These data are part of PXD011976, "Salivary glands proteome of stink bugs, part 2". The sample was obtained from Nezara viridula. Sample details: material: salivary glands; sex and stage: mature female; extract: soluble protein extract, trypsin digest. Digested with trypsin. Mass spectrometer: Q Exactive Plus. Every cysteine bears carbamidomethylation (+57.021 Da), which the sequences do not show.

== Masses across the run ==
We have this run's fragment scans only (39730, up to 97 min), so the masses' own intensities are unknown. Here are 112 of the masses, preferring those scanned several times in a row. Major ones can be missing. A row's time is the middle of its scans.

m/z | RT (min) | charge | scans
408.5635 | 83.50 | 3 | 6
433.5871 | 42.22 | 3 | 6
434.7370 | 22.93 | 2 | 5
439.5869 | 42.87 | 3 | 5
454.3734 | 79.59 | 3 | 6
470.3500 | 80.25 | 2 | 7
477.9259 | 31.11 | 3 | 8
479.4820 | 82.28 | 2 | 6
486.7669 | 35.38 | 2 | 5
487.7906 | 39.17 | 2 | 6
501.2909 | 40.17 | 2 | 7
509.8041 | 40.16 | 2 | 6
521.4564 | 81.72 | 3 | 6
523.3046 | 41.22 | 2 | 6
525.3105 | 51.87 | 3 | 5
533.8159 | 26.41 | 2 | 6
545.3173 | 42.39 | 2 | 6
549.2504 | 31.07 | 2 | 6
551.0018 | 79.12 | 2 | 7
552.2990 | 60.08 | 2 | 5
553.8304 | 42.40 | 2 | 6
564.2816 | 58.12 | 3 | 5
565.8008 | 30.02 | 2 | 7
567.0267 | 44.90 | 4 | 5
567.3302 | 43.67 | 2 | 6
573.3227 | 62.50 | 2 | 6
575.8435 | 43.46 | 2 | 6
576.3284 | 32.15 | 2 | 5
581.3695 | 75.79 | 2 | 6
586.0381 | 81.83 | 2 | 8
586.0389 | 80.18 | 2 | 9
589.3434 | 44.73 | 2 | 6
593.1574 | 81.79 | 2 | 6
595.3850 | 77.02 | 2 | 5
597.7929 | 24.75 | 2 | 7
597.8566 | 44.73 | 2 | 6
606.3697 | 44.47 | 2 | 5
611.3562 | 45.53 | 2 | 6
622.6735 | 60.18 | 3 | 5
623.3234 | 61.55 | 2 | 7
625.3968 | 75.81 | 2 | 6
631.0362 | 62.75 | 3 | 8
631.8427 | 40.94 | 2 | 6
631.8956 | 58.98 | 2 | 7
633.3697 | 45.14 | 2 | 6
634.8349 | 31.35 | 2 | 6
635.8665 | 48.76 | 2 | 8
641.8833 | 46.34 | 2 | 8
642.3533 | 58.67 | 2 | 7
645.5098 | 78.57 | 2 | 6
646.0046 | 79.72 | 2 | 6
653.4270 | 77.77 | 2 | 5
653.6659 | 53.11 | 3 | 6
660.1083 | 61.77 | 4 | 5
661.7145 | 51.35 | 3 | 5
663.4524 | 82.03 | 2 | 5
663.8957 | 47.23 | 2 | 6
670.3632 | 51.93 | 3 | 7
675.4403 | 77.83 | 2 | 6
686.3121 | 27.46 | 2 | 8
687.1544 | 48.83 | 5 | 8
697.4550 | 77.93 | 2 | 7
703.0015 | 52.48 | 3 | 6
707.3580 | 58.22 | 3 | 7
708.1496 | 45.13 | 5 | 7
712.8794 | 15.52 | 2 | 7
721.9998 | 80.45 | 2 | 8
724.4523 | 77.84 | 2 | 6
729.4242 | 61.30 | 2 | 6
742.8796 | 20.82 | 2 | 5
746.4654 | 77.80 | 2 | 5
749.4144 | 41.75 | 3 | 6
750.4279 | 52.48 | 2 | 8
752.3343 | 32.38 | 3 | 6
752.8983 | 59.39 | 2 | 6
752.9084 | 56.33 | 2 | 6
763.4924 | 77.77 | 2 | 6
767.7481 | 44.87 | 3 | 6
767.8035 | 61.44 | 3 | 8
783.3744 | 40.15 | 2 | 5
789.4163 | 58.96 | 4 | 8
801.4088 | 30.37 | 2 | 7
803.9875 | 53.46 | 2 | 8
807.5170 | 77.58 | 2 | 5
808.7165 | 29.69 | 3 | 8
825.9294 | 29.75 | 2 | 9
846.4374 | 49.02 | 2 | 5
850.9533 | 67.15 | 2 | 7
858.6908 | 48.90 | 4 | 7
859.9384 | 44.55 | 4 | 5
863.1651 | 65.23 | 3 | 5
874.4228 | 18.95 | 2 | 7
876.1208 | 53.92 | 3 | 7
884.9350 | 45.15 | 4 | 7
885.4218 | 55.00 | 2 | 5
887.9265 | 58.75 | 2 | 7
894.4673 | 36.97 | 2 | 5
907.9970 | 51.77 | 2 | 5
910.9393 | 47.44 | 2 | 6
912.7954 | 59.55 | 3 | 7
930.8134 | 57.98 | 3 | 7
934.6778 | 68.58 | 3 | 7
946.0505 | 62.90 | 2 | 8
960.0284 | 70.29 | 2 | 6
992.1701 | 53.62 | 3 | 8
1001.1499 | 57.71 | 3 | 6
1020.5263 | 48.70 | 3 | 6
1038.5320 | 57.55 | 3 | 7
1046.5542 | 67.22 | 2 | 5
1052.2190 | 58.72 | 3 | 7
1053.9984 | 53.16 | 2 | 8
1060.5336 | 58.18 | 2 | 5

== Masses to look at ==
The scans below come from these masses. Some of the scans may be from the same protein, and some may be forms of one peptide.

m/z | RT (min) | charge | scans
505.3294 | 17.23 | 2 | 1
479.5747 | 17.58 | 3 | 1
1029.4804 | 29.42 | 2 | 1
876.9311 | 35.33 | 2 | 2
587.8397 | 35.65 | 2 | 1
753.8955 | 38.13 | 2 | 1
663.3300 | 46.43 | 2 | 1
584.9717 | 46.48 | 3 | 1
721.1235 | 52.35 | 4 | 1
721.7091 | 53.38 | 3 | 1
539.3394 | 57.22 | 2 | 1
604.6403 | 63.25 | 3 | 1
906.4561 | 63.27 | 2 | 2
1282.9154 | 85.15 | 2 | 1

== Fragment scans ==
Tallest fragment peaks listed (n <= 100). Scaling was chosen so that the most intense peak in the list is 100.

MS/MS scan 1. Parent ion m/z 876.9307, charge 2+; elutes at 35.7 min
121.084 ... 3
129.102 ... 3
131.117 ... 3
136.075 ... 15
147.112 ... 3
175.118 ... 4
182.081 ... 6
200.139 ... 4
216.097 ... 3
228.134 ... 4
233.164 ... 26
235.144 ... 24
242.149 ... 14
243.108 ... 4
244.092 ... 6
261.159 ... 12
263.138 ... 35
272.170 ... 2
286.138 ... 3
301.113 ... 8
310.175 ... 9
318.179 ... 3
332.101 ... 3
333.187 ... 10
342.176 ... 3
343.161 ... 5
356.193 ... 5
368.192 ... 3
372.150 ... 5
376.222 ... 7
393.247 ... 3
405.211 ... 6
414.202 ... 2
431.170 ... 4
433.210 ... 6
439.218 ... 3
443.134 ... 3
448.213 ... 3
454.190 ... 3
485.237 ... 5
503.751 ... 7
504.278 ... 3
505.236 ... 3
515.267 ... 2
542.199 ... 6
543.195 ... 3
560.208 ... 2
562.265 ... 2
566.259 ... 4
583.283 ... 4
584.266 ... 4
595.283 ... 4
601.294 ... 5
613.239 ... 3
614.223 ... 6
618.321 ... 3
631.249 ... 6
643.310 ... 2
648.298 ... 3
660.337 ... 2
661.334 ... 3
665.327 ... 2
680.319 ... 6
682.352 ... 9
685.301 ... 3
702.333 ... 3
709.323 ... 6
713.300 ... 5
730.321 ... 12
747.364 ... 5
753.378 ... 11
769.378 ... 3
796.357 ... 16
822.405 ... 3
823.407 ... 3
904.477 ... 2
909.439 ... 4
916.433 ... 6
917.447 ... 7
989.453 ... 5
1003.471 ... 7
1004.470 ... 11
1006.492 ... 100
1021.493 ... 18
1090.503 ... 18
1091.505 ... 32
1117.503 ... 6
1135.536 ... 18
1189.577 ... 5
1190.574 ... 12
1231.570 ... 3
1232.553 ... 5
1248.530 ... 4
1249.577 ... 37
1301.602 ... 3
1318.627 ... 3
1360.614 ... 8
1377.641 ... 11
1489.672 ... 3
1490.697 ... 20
Assigned peaks:
136.075  imm(Y)
175.118  y1
216.097  internal-NE-CO
235.144  a2
242.149  internal-LQ
243.108  internal-QN
244.092  internal-NE
263.138  b2
333.187  y3
356.193  internal-LQN
372.150  internal-QNE
376.222  b3
405.211  internal-YLQ
448.213  y4
485.237  internal-LQNE
503.751  y9^2
504.278  b4
595.283  y5
601.294  b5-NH3
618.321  b5
680.319  y12-H2O^2
709.323  y6
747.364  b6
796.357  y7
909.439  y8
1006.492  y9
1135.536  y10
1231.570  y11-H2O
1232.553  y11-NH3
1249.577  y11
1360.614  y12-NH3
1377.641  y12
Best match: VYLQNEPLSNFDSAR, probability 99%
Protein: Fatty acyl-CoA reductase (NEZAVI_LOCUS6800, A0A9P0H7G3)

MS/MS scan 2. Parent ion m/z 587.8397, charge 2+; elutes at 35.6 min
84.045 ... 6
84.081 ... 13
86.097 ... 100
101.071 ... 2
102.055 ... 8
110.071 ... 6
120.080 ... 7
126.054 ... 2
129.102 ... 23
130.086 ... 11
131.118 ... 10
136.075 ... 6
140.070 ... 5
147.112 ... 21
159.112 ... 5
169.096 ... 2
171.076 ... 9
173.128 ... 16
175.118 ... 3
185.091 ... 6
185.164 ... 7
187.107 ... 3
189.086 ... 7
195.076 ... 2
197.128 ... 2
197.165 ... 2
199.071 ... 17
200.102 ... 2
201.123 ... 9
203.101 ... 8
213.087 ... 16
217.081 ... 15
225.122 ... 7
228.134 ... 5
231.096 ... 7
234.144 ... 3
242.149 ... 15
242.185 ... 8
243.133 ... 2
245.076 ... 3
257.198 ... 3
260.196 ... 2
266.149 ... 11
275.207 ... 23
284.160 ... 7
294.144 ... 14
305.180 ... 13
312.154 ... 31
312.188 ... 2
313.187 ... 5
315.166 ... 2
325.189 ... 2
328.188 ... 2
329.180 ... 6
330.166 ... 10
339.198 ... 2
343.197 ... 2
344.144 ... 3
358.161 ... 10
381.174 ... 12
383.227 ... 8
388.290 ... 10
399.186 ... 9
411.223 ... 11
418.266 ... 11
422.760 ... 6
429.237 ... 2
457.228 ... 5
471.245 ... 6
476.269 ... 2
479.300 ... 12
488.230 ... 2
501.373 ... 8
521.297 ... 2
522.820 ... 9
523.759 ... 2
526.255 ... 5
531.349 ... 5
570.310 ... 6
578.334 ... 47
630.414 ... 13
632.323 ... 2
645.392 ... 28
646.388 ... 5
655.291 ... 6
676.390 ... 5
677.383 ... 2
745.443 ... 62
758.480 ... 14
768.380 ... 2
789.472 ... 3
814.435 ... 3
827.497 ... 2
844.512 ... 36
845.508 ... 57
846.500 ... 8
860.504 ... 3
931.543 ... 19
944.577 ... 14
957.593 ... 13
Assigned peaks:
84.045  imm(E-H2O)
84.081  imm(K-NH3)
86.097  imm(L/I)
102.055  a1
129.102  y1-H2O
130.086  y1-NH3
147.112  y1
203.101  a2
213.087  b2-H2O
231.096  b2
305.180  y3
312.154  b3-H2O
315.166  internal-SIN
330.166  b3
399.186  b4-H2O
418.266  y4
531.349  y5
645.392  y6
758.480  y7
827.497  y8-H2O
845.508  y8
944.577  y9
Best match: ETVSINLLGTK, probability 98%
Protein: Fatty acyl-CoA reductase (NEZAVI_LOCUS6800, A0A9P0H7G3)
Probably co-isolated: ESLVDEIIKK, 2+, precursor 587.34. Ions: b2 217.081, y2 275.207, y3 388.290, b4 429.237, y4 501.373, y5 630.414, y6 745.443, y7 844.512, y8 957.593

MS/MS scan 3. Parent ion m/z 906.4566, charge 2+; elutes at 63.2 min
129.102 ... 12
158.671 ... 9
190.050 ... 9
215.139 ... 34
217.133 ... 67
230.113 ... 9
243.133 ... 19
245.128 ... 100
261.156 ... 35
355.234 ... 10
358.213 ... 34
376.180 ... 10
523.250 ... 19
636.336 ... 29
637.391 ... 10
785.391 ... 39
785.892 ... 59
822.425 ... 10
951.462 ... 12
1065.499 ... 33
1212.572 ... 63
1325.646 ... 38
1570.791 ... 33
Assigned peaks:
129.102  y1-H2O
215.139  a2
217.133  internal-PF-CO
243.133  b2
245.128  internal-PF
261.156  y2
358.213  internal-PFI
376.180  y3
523.250  y4
636.336  y5
785.391  y12^2
785.892  y12^2 iso1
822.425  y6
951.462  y7
1065.499  y8
1212.572  y9
1325.646  y10
Best match: LEPFIFNEWLFDNK, probability 99%
Protein: Fatty acyl-CoA reductase (NEZAVI_LOCUS6800, A0A9P0H7G3)

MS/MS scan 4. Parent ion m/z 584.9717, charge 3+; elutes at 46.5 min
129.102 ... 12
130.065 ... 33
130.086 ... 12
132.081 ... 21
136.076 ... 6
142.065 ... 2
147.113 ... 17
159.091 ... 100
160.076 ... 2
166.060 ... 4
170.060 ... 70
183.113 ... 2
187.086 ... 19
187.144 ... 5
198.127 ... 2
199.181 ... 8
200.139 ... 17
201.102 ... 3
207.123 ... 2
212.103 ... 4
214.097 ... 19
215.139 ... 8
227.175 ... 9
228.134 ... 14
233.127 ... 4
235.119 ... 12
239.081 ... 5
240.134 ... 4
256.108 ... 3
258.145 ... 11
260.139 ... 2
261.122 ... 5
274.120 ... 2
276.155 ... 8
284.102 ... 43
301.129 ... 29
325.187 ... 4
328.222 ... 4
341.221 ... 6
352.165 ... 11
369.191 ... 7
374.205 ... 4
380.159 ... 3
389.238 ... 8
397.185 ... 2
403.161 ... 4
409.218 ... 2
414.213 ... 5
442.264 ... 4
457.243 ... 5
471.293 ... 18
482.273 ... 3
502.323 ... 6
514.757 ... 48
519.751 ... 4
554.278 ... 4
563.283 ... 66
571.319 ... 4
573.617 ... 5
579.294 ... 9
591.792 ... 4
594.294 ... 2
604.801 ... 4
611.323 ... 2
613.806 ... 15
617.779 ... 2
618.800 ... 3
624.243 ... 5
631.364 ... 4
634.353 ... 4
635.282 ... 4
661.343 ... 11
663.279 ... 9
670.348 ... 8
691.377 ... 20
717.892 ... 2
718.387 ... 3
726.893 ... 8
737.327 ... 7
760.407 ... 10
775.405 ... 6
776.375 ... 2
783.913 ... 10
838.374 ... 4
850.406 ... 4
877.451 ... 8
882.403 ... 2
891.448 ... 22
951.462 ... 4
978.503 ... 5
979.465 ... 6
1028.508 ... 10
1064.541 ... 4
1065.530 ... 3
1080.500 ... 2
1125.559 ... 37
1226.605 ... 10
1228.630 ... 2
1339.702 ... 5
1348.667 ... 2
Assigned peaks:
129.102  y1-H2O
130.086  y1-NH3
147.113  y1
159.091  imm(W)
187.144  internal-LT-CO
199.181  internal-IL-CO
200.139  internal-NI-CO
207.123  internal-PH-CO
215.139  internal-LT
227.175  internal-IL
228.134  internal-NI
235.119  internal-PH
258.145  y2-H2O
276.155  y2
284.102  b2-NH3
301.129  b2
328.222  internal-ILT
341.221  internal-NIL
389.238  y3
397.185  b3-NH3
414.213  b3
442.264  internal-NILT
502.323  y4
514.757  y8^2
554.278  y9-H2O^2
563.283  y9^2
579.294  p-NH3^3
604.801  y10-H2O^2
611.323  b5-NH3
613.806  y10^2
617.779  b10-NH3^2
624.243  internal-PHMEE
631.364  y5
661.343  y11-H2O^2
670.348  y11^2
717.892  y12-H2O^2
726.893  y12^2
737.327  internal-PHMEEI
760.407  y6
775.405  y13-NH3^2
783.913  y13^2
891.448  y7
1028.508  y8
1125.559  y9
1226.605  y10
1339.702  y11
Best match: WNILTPHMEEILEK, probability 99%
Protein: Fatty acyl-CoA reductase (NEZAVI_LOCUS6800, A0A9P0H7G3)
Probably co-isolated: ICEPYITWGYPNLK, 3+, precursor 585.29. Ions: b2 274.120, b3 403.161, y4 471.293, y5 634.353, b5 663.279, y6 691.377, y7 877.451, y8 978.503

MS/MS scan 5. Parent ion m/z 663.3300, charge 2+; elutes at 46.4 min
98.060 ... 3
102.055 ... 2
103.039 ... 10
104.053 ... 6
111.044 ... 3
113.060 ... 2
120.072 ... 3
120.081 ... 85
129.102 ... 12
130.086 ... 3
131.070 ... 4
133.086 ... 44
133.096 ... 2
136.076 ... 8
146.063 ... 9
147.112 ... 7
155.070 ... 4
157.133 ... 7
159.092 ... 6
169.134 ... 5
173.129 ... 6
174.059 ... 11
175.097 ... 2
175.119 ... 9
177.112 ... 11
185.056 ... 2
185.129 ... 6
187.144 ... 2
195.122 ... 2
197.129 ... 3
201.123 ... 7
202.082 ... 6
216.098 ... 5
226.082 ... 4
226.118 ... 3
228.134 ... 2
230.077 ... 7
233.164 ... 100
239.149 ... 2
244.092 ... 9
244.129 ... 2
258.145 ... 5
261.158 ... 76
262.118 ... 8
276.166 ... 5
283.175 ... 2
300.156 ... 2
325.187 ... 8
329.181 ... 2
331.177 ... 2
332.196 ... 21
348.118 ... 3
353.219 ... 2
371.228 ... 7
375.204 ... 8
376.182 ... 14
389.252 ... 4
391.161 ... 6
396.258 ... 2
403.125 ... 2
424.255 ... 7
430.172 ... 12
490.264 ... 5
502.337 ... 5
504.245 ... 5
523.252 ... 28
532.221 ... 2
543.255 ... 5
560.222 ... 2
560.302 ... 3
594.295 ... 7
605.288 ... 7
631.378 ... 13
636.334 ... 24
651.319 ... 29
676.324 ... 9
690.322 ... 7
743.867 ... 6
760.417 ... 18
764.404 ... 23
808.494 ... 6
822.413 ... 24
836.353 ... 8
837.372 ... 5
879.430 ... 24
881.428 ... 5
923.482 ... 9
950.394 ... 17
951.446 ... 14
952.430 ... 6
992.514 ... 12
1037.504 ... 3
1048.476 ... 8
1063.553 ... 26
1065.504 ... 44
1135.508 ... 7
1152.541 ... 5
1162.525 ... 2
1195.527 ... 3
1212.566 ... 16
Against scan 3, the neutral mass is about 486.25 Da lighter. The peaks in common include scan 3's y3, y4, y5, y6, y7 and y9.
Assigned peaks:
102.055  imm(E)
120.081  imm(F)
129.102  y1-H2O
130.086  y1-NH3
147.112  y1
159.092  imm(W)
202.082  internal-DN-CO
216.098  internal-NE-CO
226.082  internal-NE-H2O
230.077  internal-DN
233.164  a2
244.092  internal-NE
244.129  y2-NH3
261.158  b2
262.118  internal-FN
375.204  b3
376.182  y3
391.161  internal-FNE
430.172  internal-NEW
504.245  b4
523.252  y4
543.255  internal-NEWL
636.334  y5
690.322  b5
822.413  y6
951.446  y7
1037.504  a8
1048.476  b8-NH3
1065.504  b8
1162.525  b9-NH3
1195.527  y9-NH3
1212.566  y9
Best match: IFNEWLFDNK, probability 99%
Protein: Fatty acyl-CoA reductase (NEZAVI_LOCUS6800, A0A9P0H7G3)

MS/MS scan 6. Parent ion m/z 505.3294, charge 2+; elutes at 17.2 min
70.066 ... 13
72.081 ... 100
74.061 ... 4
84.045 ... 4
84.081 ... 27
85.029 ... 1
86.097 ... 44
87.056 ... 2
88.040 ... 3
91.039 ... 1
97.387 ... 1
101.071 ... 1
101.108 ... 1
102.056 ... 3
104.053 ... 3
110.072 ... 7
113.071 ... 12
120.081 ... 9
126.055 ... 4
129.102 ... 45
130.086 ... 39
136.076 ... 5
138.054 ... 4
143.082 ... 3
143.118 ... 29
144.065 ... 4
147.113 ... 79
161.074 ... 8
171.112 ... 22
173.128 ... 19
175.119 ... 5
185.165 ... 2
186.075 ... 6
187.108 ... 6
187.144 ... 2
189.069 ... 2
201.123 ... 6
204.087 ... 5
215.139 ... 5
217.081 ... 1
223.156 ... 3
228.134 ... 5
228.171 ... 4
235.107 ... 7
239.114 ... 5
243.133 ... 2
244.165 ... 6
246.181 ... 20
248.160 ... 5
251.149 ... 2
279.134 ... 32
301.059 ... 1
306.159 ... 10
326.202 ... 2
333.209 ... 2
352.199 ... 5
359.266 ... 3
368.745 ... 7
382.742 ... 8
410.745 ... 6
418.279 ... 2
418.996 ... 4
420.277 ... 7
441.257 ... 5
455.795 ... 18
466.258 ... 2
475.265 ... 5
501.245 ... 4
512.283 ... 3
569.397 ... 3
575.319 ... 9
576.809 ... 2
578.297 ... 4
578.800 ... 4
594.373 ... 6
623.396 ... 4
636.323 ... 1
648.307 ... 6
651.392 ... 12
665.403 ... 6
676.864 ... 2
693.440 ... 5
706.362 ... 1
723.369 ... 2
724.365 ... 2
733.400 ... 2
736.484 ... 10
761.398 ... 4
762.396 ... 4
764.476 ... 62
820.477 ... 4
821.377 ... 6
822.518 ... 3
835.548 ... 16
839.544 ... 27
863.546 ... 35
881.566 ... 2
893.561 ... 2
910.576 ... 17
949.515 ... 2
Assigned peaks:
70.066  imm(P)
72.081  imm(V)
84.081  imm(K-NH3)
86.097  imm(L/I)
101.108  imm(K)
129.102  y1-H2O
130.086  y1-NH3
143.118  a2
147.113  y1
171.112  b2
228.134  b3
228.171  y2-H2O
246.181  y2
326.202  b7^2
359.266  y3
382.742  b8^2
420.277  y8^2
441.257  b5
455.795  y9^2
569.397  y5
623.396  a7
651.392  b7
736.484  a8
764.476  b8
822.518  y8-NH3
835.548  a9
839.544  y8
863.546  b9
893.561  y9-NH3
910.576  y9
Best match: VAGGRPILVK, probability 99%
Protein: Fatty acyl-CoA reductase (NEZAVI_LOCUS6800, A0A9P0H7G3)

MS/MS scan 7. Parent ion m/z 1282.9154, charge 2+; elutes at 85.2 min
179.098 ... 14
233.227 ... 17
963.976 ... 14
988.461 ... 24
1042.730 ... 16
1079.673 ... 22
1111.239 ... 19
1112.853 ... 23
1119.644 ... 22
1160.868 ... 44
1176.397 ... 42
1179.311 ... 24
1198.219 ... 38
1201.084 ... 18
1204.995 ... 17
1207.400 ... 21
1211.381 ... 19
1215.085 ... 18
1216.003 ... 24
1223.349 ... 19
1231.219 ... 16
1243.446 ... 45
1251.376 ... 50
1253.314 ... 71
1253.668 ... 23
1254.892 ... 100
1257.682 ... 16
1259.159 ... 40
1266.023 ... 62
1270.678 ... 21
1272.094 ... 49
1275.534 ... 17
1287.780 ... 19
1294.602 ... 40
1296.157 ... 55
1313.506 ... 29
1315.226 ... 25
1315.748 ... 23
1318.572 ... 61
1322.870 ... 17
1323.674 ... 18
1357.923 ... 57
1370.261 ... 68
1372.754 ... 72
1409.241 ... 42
Assigned peaks: none
Best match: unidentified

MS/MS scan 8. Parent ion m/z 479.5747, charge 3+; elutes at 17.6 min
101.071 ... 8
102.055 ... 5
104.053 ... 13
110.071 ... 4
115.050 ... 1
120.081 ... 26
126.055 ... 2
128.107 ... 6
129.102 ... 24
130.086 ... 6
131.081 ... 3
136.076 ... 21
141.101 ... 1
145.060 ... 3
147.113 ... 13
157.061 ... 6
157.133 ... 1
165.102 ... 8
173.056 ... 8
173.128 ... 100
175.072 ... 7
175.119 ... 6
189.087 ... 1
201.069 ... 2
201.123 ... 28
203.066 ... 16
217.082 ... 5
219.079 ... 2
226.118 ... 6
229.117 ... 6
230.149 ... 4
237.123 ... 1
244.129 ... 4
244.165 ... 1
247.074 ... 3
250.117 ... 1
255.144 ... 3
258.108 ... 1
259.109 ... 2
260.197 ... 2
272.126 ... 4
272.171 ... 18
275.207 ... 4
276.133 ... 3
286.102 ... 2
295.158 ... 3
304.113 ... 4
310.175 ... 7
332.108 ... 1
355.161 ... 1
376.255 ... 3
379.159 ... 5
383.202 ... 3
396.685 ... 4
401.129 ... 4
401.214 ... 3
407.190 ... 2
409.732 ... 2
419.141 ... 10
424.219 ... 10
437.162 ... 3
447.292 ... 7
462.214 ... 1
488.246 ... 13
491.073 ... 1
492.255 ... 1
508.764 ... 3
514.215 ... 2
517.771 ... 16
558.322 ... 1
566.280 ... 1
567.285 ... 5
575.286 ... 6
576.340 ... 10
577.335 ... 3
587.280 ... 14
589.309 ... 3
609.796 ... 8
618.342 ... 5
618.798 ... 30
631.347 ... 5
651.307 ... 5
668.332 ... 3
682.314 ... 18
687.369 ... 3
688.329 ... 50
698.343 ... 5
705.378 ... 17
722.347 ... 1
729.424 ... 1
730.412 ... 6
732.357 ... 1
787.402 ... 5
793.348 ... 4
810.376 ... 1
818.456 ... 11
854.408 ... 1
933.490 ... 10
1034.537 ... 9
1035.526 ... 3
Assigned peaks:
102.055  imm(E)
129.102  y1-H2O
130.086  y1-NH3
147.113  y1
173.128  a2
201.123  b2
275.207  y2
286.102  internal-SDT-H2O
304.113  internal-SDT
332.108  internal-DTD
376.255  y3
401.214  y7-NH3^2
409.732  y7^2
419.141  internal-SDTD
447.292  y4
508.764  y9-H2O^2
517.771  y9^2
558.322  y5-H2O
566.280  y10-H2O^2
575.286  y10^2
576.340  y5
609.796  y11-H2O^2
618.798  y11^2
668.332  y12^2
687.369  y6-H2O
705.378  y6
818.456  y7
933.490  y8
1034.537  y9
Best match: TVSDTDLEEATKK, probability 99%
Protein: Fatty acyl-CoA reductase (NEZAVI_LOCUS6800, A0A9P0H7G3)

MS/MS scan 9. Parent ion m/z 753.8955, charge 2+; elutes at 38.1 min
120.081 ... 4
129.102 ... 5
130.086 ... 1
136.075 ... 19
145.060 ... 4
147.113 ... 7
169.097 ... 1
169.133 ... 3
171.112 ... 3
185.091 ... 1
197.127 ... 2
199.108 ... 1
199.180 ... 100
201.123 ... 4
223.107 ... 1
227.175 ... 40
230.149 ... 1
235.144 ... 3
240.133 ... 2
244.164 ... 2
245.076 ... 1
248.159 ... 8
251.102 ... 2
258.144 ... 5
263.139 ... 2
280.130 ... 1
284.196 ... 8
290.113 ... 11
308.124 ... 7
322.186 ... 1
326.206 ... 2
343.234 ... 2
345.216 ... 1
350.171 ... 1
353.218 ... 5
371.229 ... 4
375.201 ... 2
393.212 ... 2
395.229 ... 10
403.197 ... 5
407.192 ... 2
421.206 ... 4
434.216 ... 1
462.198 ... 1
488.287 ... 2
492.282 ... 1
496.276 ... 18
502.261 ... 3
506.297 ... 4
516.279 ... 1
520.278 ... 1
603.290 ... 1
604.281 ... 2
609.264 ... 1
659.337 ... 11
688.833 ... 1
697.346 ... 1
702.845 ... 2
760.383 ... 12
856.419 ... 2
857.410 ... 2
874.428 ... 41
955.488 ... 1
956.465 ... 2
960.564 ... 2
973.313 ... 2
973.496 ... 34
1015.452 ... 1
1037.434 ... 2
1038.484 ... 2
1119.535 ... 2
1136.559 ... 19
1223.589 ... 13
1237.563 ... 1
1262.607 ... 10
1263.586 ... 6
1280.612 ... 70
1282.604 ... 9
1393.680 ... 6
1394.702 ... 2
Assigned peaks:
120.081  imm(F)
129.102  y1-H2O
130.086  y1-NH3
136.075  imm(Y)
145.060  internal-GS
147.113  y1
171.112  internal-LG
199.180  a2
223.107  internal-SY-CO
227.175  b2
230.149  y2-H2O
235.144  internal-YV-CO
240.133  internal-LGS-H2O
248.159  y2
251.102  internal-SY
258.144  internal-LGS
263.139  internal-YV
284.196  b3
290.113  internal-GSY-H2O
308.124  internal-GSY
343.234  a4
350.171  internal-SYV
353.218  b4-H2O
371.229  b4
395.229  y3
407.192  internal-GSYV
421.206  internal-LGSY
496.276  y4
516.279  b5-H2O
603.290  y10-H2O^2
659.337  y5
688.833  y12-NH3^2
697.346  y12^2
760.383  y6
856.419  y7-H2O
874.428  y7
955.488  y8-H2O
956.465  y8-NH3
973.496  y8
1119.535  y9-NH3
1136.559  y9
1223.589  y10
1262.607  y11-H2O
1263.586  y11-NH3
1280.612  y11
Best match: LLGSYVNTYTFTK, probability 99%
Protein: Fatty acyl-CoA reductase (NEZAVI_LOCUS6800, A0A9P0H7G3)

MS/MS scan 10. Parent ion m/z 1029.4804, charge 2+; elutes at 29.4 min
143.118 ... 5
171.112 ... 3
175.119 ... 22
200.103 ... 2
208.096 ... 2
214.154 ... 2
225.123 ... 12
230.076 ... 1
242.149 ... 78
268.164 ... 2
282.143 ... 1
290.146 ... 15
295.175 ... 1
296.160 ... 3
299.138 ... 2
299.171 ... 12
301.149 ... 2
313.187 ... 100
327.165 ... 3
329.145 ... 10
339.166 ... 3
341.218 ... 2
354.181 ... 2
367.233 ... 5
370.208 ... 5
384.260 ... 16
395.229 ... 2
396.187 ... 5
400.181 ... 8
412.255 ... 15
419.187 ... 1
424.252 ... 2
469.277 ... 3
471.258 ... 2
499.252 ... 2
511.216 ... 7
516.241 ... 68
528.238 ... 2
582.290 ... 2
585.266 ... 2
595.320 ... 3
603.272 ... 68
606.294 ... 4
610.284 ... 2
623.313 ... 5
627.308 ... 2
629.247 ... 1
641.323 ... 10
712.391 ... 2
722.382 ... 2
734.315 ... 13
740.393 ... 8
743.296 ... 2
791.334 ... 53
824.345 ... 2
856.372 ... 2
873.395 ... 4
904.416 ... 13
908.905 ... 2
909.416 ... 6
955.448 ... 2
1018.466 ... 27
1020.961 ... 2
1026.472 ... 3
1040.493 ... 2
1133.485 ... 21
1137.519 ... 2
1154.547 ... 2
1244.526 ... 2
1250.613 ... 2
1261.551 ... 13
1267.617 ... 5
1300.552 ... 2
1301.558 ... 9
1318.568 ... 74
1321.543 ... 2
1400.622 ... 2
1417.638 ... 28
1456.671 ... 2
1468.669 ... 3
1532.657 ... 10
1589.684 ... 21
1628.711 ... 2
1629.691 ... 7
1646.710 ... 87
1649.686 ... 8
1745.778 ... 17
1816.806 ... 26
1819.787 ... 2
Assigned peaks:
143.118  internal-AV-CO
171.112  internal-AV
175.119  y1
200.103  internal-QA
214.154  a2
225.123  b2-NH3
230.076  internal-DN
242.149  b2
290.146  y2
295.175  b3-H2O
296.160  b3-NH3
299.171  internal-QAV
313.187  b3
329.145  internal-VGGD
384.260  a4
395.229  b4-NH3
400.181  internal-DVGQ
412.255  b4
419.187  y3
469.277  b5
516.241  y4
585.266  y5-H2O
603.272  y5
623.313  b7-H2O
641.323  b7
722.382  b8-H2O
734.315  y6
740.393  b8
791.334  y7
873.395  y17^2
904.416  y8
908.905  y18^2
1018.466  y9
1020.961  p-NH3^2
1040.493  b11
1133.485  y10
1137.519  b12-NH3
1154.547  b12
1244.526  y11-NH3
1250.613  b13-NH3
1261.551  y11
1267.617  b13
1300.552  y12-H2O
1301.558  y12-NH3
1318.568  y12
1400.622  y13-NH3
1417.638  y13
1532.657  y14
1589.684  y15
1628.711  y16-H2O
1629.691  y16-NH3
1646.710  y16
1745.778  y17
1816.806  y18
Best match: LQAVGGDVGQDNLGMSPEDR, probability 99%
Protein: Fatty acyl-CoA reductase (NEZAVI_LOCUS6800, A0A9P0H7G3)

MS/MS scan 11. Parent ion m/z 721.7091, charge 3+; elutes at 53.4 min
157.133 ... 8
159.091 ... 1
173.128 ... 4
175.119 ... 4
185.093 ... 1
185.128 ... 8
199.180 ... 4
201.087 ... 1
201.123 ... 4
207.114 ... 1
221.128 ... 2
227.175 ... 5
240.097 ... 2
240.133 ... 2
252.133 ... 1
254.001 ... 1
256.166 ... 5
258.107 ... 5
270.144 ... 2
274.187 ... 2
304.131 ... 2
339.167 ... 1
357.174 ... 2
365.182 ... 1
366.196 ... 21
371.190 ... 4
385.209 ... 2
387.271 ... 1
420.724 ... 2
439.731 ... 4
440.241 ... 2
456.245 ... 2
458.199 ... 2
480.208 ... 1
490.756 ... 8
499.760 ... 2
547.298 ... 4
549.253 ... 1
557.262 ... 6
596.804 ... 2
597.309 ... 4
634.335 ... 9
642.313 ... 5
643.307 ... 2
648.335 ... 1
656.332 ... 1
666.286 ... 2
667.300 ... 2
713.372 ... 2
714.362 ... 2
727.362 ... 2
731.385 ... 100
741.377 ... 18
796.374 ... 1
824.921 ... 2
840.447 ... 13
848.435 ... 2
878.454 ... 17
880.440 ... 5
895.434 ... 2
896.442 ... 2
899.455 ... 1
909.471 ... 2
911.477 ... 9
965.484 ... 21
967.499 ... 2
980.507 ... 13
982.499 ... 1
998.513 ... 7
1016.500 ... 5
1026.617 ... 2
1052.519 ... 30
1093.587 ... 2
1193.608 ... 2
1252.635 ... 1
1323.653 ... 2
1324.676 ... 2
Assigned peaks:
157.133  a2
173.128  internal-SI-CO
175.119  y1
185.093  internal-PS
185.128  b2
201.087  internal-AE
201.123  internal-SI
240.097  internal-EQ-H2O
256.166  b3
258.107  internal-EQ
274.187  y2
339.167  internal-QEV-H2O
357.174  internal-QEV
366.196  y6^2
385.209  b4
387.271  y3
439.731  y7^2
456.245  internal-QEVV
547.298  y4
634.335  y5
642.313  b6
713.372  y6-H2O
714.362  y6-NH3
731.385  y6
741.377  b7
840.447  b8
878.454  y7
911.477  b9
965.484  y8
980.507  b10-H2O
998.513  b10
1052.519  y9
1093.587  b11-H2O
1252.635  y11
Best match: ALAEQEVVASISSFPSCIVR, probability 99%
Protein: Fatty acyl-CoA reductase (NEZAVI_LOCUS6800, A0A9P0H7G3)

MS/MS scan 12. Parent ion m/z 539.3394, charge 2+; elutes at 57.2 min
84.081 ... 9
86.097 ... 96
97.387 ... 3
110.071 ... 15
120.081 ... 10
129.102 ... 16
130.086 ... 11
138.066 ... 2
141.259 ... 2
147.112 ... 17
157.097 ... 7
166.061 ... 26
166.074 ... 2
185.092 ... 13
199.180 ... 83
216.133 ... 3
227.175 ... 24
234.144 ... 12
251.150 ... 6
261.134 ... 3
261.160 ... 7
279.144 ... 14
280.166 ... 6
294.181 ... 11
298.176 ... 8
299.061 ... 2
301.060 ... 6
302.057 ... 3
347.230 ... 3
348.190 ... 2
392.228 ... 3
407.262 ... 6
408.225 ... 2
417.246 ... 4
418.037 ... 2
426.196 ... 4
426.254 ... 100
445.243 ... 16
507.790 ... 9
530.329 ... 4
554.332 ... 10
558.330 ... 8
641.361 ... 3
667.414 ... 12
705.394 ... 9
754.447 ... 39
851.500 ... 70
Assigned peaks:
84.081  imm(K-NH3)
86.097  imm(L/I)
120.081  imm(F)
129.102  y1-H2O
130.086  y1-NH3
147.112  y1
157.097  internal-PS-CO
185.092  internal-PS
199.180  a2
227.175  b2
261.160  internal-LF
280.166  internal-LPS-H2O
294.181  y2
298.176  internal-LPS
348.190  internal-SLF
407.262  y3
408.225  internal-FLF
417.246  y7-H2O^2
426.254  y7^2
445.243  internal-PSLF
530.329  p-H2O^2
554.332  y4
558.330  internal-PSLFL
667.414  y5
705.394  internal-PSLFLF
754.447  y6
851.500  y7
Best match: LLPSLFLFK, probability 99%
Protein: Fatty acyl-CoA reductase (NEZAVI_LOCUS6800, A0A9P0H7G3)

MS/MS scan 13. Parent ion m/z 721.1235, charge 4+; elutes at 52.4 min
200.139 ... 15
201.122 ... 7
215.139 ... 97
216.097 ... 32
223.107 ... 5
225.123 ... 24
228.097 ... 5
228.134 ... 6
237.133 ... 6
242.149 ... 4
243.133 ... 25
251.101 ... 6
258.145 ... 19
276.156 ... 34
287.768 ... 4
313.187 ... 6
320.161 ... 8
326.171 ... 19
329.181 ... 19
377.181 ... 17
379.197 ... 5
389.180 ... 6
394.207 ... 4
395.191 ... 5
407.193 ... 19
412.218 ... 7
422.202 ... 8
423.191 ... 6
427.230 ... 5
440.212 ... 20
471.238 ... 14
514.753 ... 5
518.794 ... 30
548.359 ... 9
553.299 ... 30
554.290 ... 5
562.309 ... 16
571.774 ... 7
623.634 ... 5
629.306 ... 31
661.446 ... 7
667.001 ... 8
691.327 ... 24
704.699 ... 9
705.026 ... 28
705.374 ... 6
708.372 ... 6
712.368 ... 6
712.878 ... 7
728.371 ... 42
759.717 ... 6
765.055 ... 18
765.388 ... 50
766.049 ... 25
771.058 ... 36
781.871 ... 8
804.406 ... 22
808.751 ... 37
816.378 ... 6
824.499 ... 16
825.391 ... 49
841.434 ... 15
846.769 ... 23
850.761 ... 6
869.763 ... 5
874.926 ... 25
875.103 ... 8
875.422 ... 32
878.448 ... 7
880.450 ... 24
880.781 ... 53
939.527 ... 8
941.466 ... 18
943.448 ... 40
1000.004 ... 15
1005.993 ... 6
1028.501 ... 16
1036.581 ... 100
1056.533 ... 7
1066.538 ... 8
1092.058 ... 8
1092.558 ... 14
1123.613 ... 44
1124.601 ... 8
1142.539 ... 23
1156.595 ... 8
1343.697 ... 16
Assigned peaks:
200.139  internal-NL-CO
215.139  a2
216.097  internal-TN
225.123  b2-H2O
228.134  internal-NL
237.133  internal-HV
242.149  internal-LQ
243.133  b2
258.145  y2-H2O
276.156  y2
313.187  internal-LQA
326.171  b3-H2O
329.181  internal-LTN
377.181  internal-YVN
427.230  internal-NLQA
440.212  b4-H2O
471.238  y8^2
514.753  y9^2
553.299  b5-H2O
571.774  y10^2
629.306  y17^3
667.001  y18^3
691.327  y6
704.699  y19^3
728.371  y20^3
771.058  y21^3
781.871  y14^2
804.406  y7
808.751  y22^3
816.378  y15-H2O^2
825.391  y15^2
846.769  y23^3
874.926  y16^2
875.422  y16^2 iso1
880.450  y24^3
880.781  y24^3 iso1
941.466  y8
943.448  y17^2
1000.004  y18^2
1028.501  y9
1056.533  y19^2
1092.058  y20^2
1092.558  y20^2 iso1
1142.539  y10
Best match: ELTNLQALLHVSSAYVNSHLTNAEEK, probability 99%
Protein: Fatty acyl-CoA reductase (NEZAVI_LOCUS6800, A0A9P0H7G3)

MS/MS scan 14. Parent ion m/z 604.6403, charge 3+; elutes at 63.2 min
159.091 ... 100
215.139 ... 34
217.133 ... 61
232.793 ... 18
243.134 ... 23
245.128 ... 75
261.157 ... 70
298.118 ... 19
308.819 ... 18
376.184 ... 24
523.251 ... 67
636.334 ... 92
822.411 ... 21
Same neutral mass as scan 3, at another charge and at about the same time. Shared peaks include scan 3's b2, y2, y3, y4, y5 and y6.
Assigned peaks:
159.091  imm(W)
215.139  a2
217.133  internal-PF-CO
243.134  b2
245.128  internal-PF
261.157  y2
376.184  y3
523.251  y4
636.334  y5
822.411  y6
Best match: LEPFIFNEWLFDNK, probability 90%
Protein: Fatty acyl-CoA reductase (NEZAVI_LOCUS6800, A0A9P0H7G3)

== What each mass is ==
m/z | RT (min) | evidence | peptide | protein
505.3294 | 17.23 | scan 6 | VAGGRPILVK | Fatty acyl-CoA reductase (A0A9P0H7G3)
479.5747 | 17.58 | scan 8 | TVSDTDLEEATKK | Fatty acyl-CoA reductase (A0A9P0H7G3)
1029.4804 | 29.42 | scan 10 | LQAVGGDVGQDNLGMSPEDR | Fatty acyl-CoA reductase (A0A9P0H7G3)
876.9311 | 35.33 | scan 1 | VYLQNEPLSNFDSAR | Fatty acyl-CoA reductase (A0A9P0H7G3)
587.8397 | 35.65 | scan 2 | ETVSINLLGTK | Fatty acyl-CoA reductase (A0A9P0H7G3)
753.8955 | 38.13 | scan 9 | LLGSYVNTYTFTK | Fatty acyl-CoA reductase (A0A9P0H7G3)
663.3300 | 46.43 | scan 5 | IFNEWLFDNK | Fatty acyl-CoA reductase (A0A9P0H7G3)
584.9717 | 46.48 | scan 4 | WNILTPHMEEILEK | Fatty acyl-CoA reductase (A0A9P0H7G3)
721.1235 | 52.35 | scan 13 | ELTNLQALLHVSSAYVNSHLTNAEEK | Fatty acyl-CoA reductase (A0A9P0H7G3)
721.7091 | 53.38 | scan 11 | ALAEQEVVASISSFPSCIVR | Fatty acyl-CoA reductase (A0A9P0H7G3)
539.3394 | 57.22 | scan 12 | LLPSLFLFK | Fatty acyl-CoA reductase (A0A9P0H7G3)
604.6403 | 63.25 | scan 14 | LEPFIFNEWLFDNK | Fatty acyl-CoA reductase (A0A9P0H7G3)
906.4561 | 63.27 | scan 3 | LEPFIFNEWLFDNK | Fatty acyl-CoA reductase (A0A9P0H7G3)
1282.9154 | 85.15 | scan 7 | unknown | -

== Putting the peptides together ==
- Scans 1, 2, 3, 4, 5, 6, 8, 9, 10, 11, 12, 13 and 14: 12 peptides of Fatty acyl-CoA reductase (NEZAVI_LOCUS6800, A0A9P0H7G3). These scans cover residues 82-101, 126-136, 144-169, 186-231, 318-331, 345-353, 373-382, 394-407 and 446-460 of its 465 residues.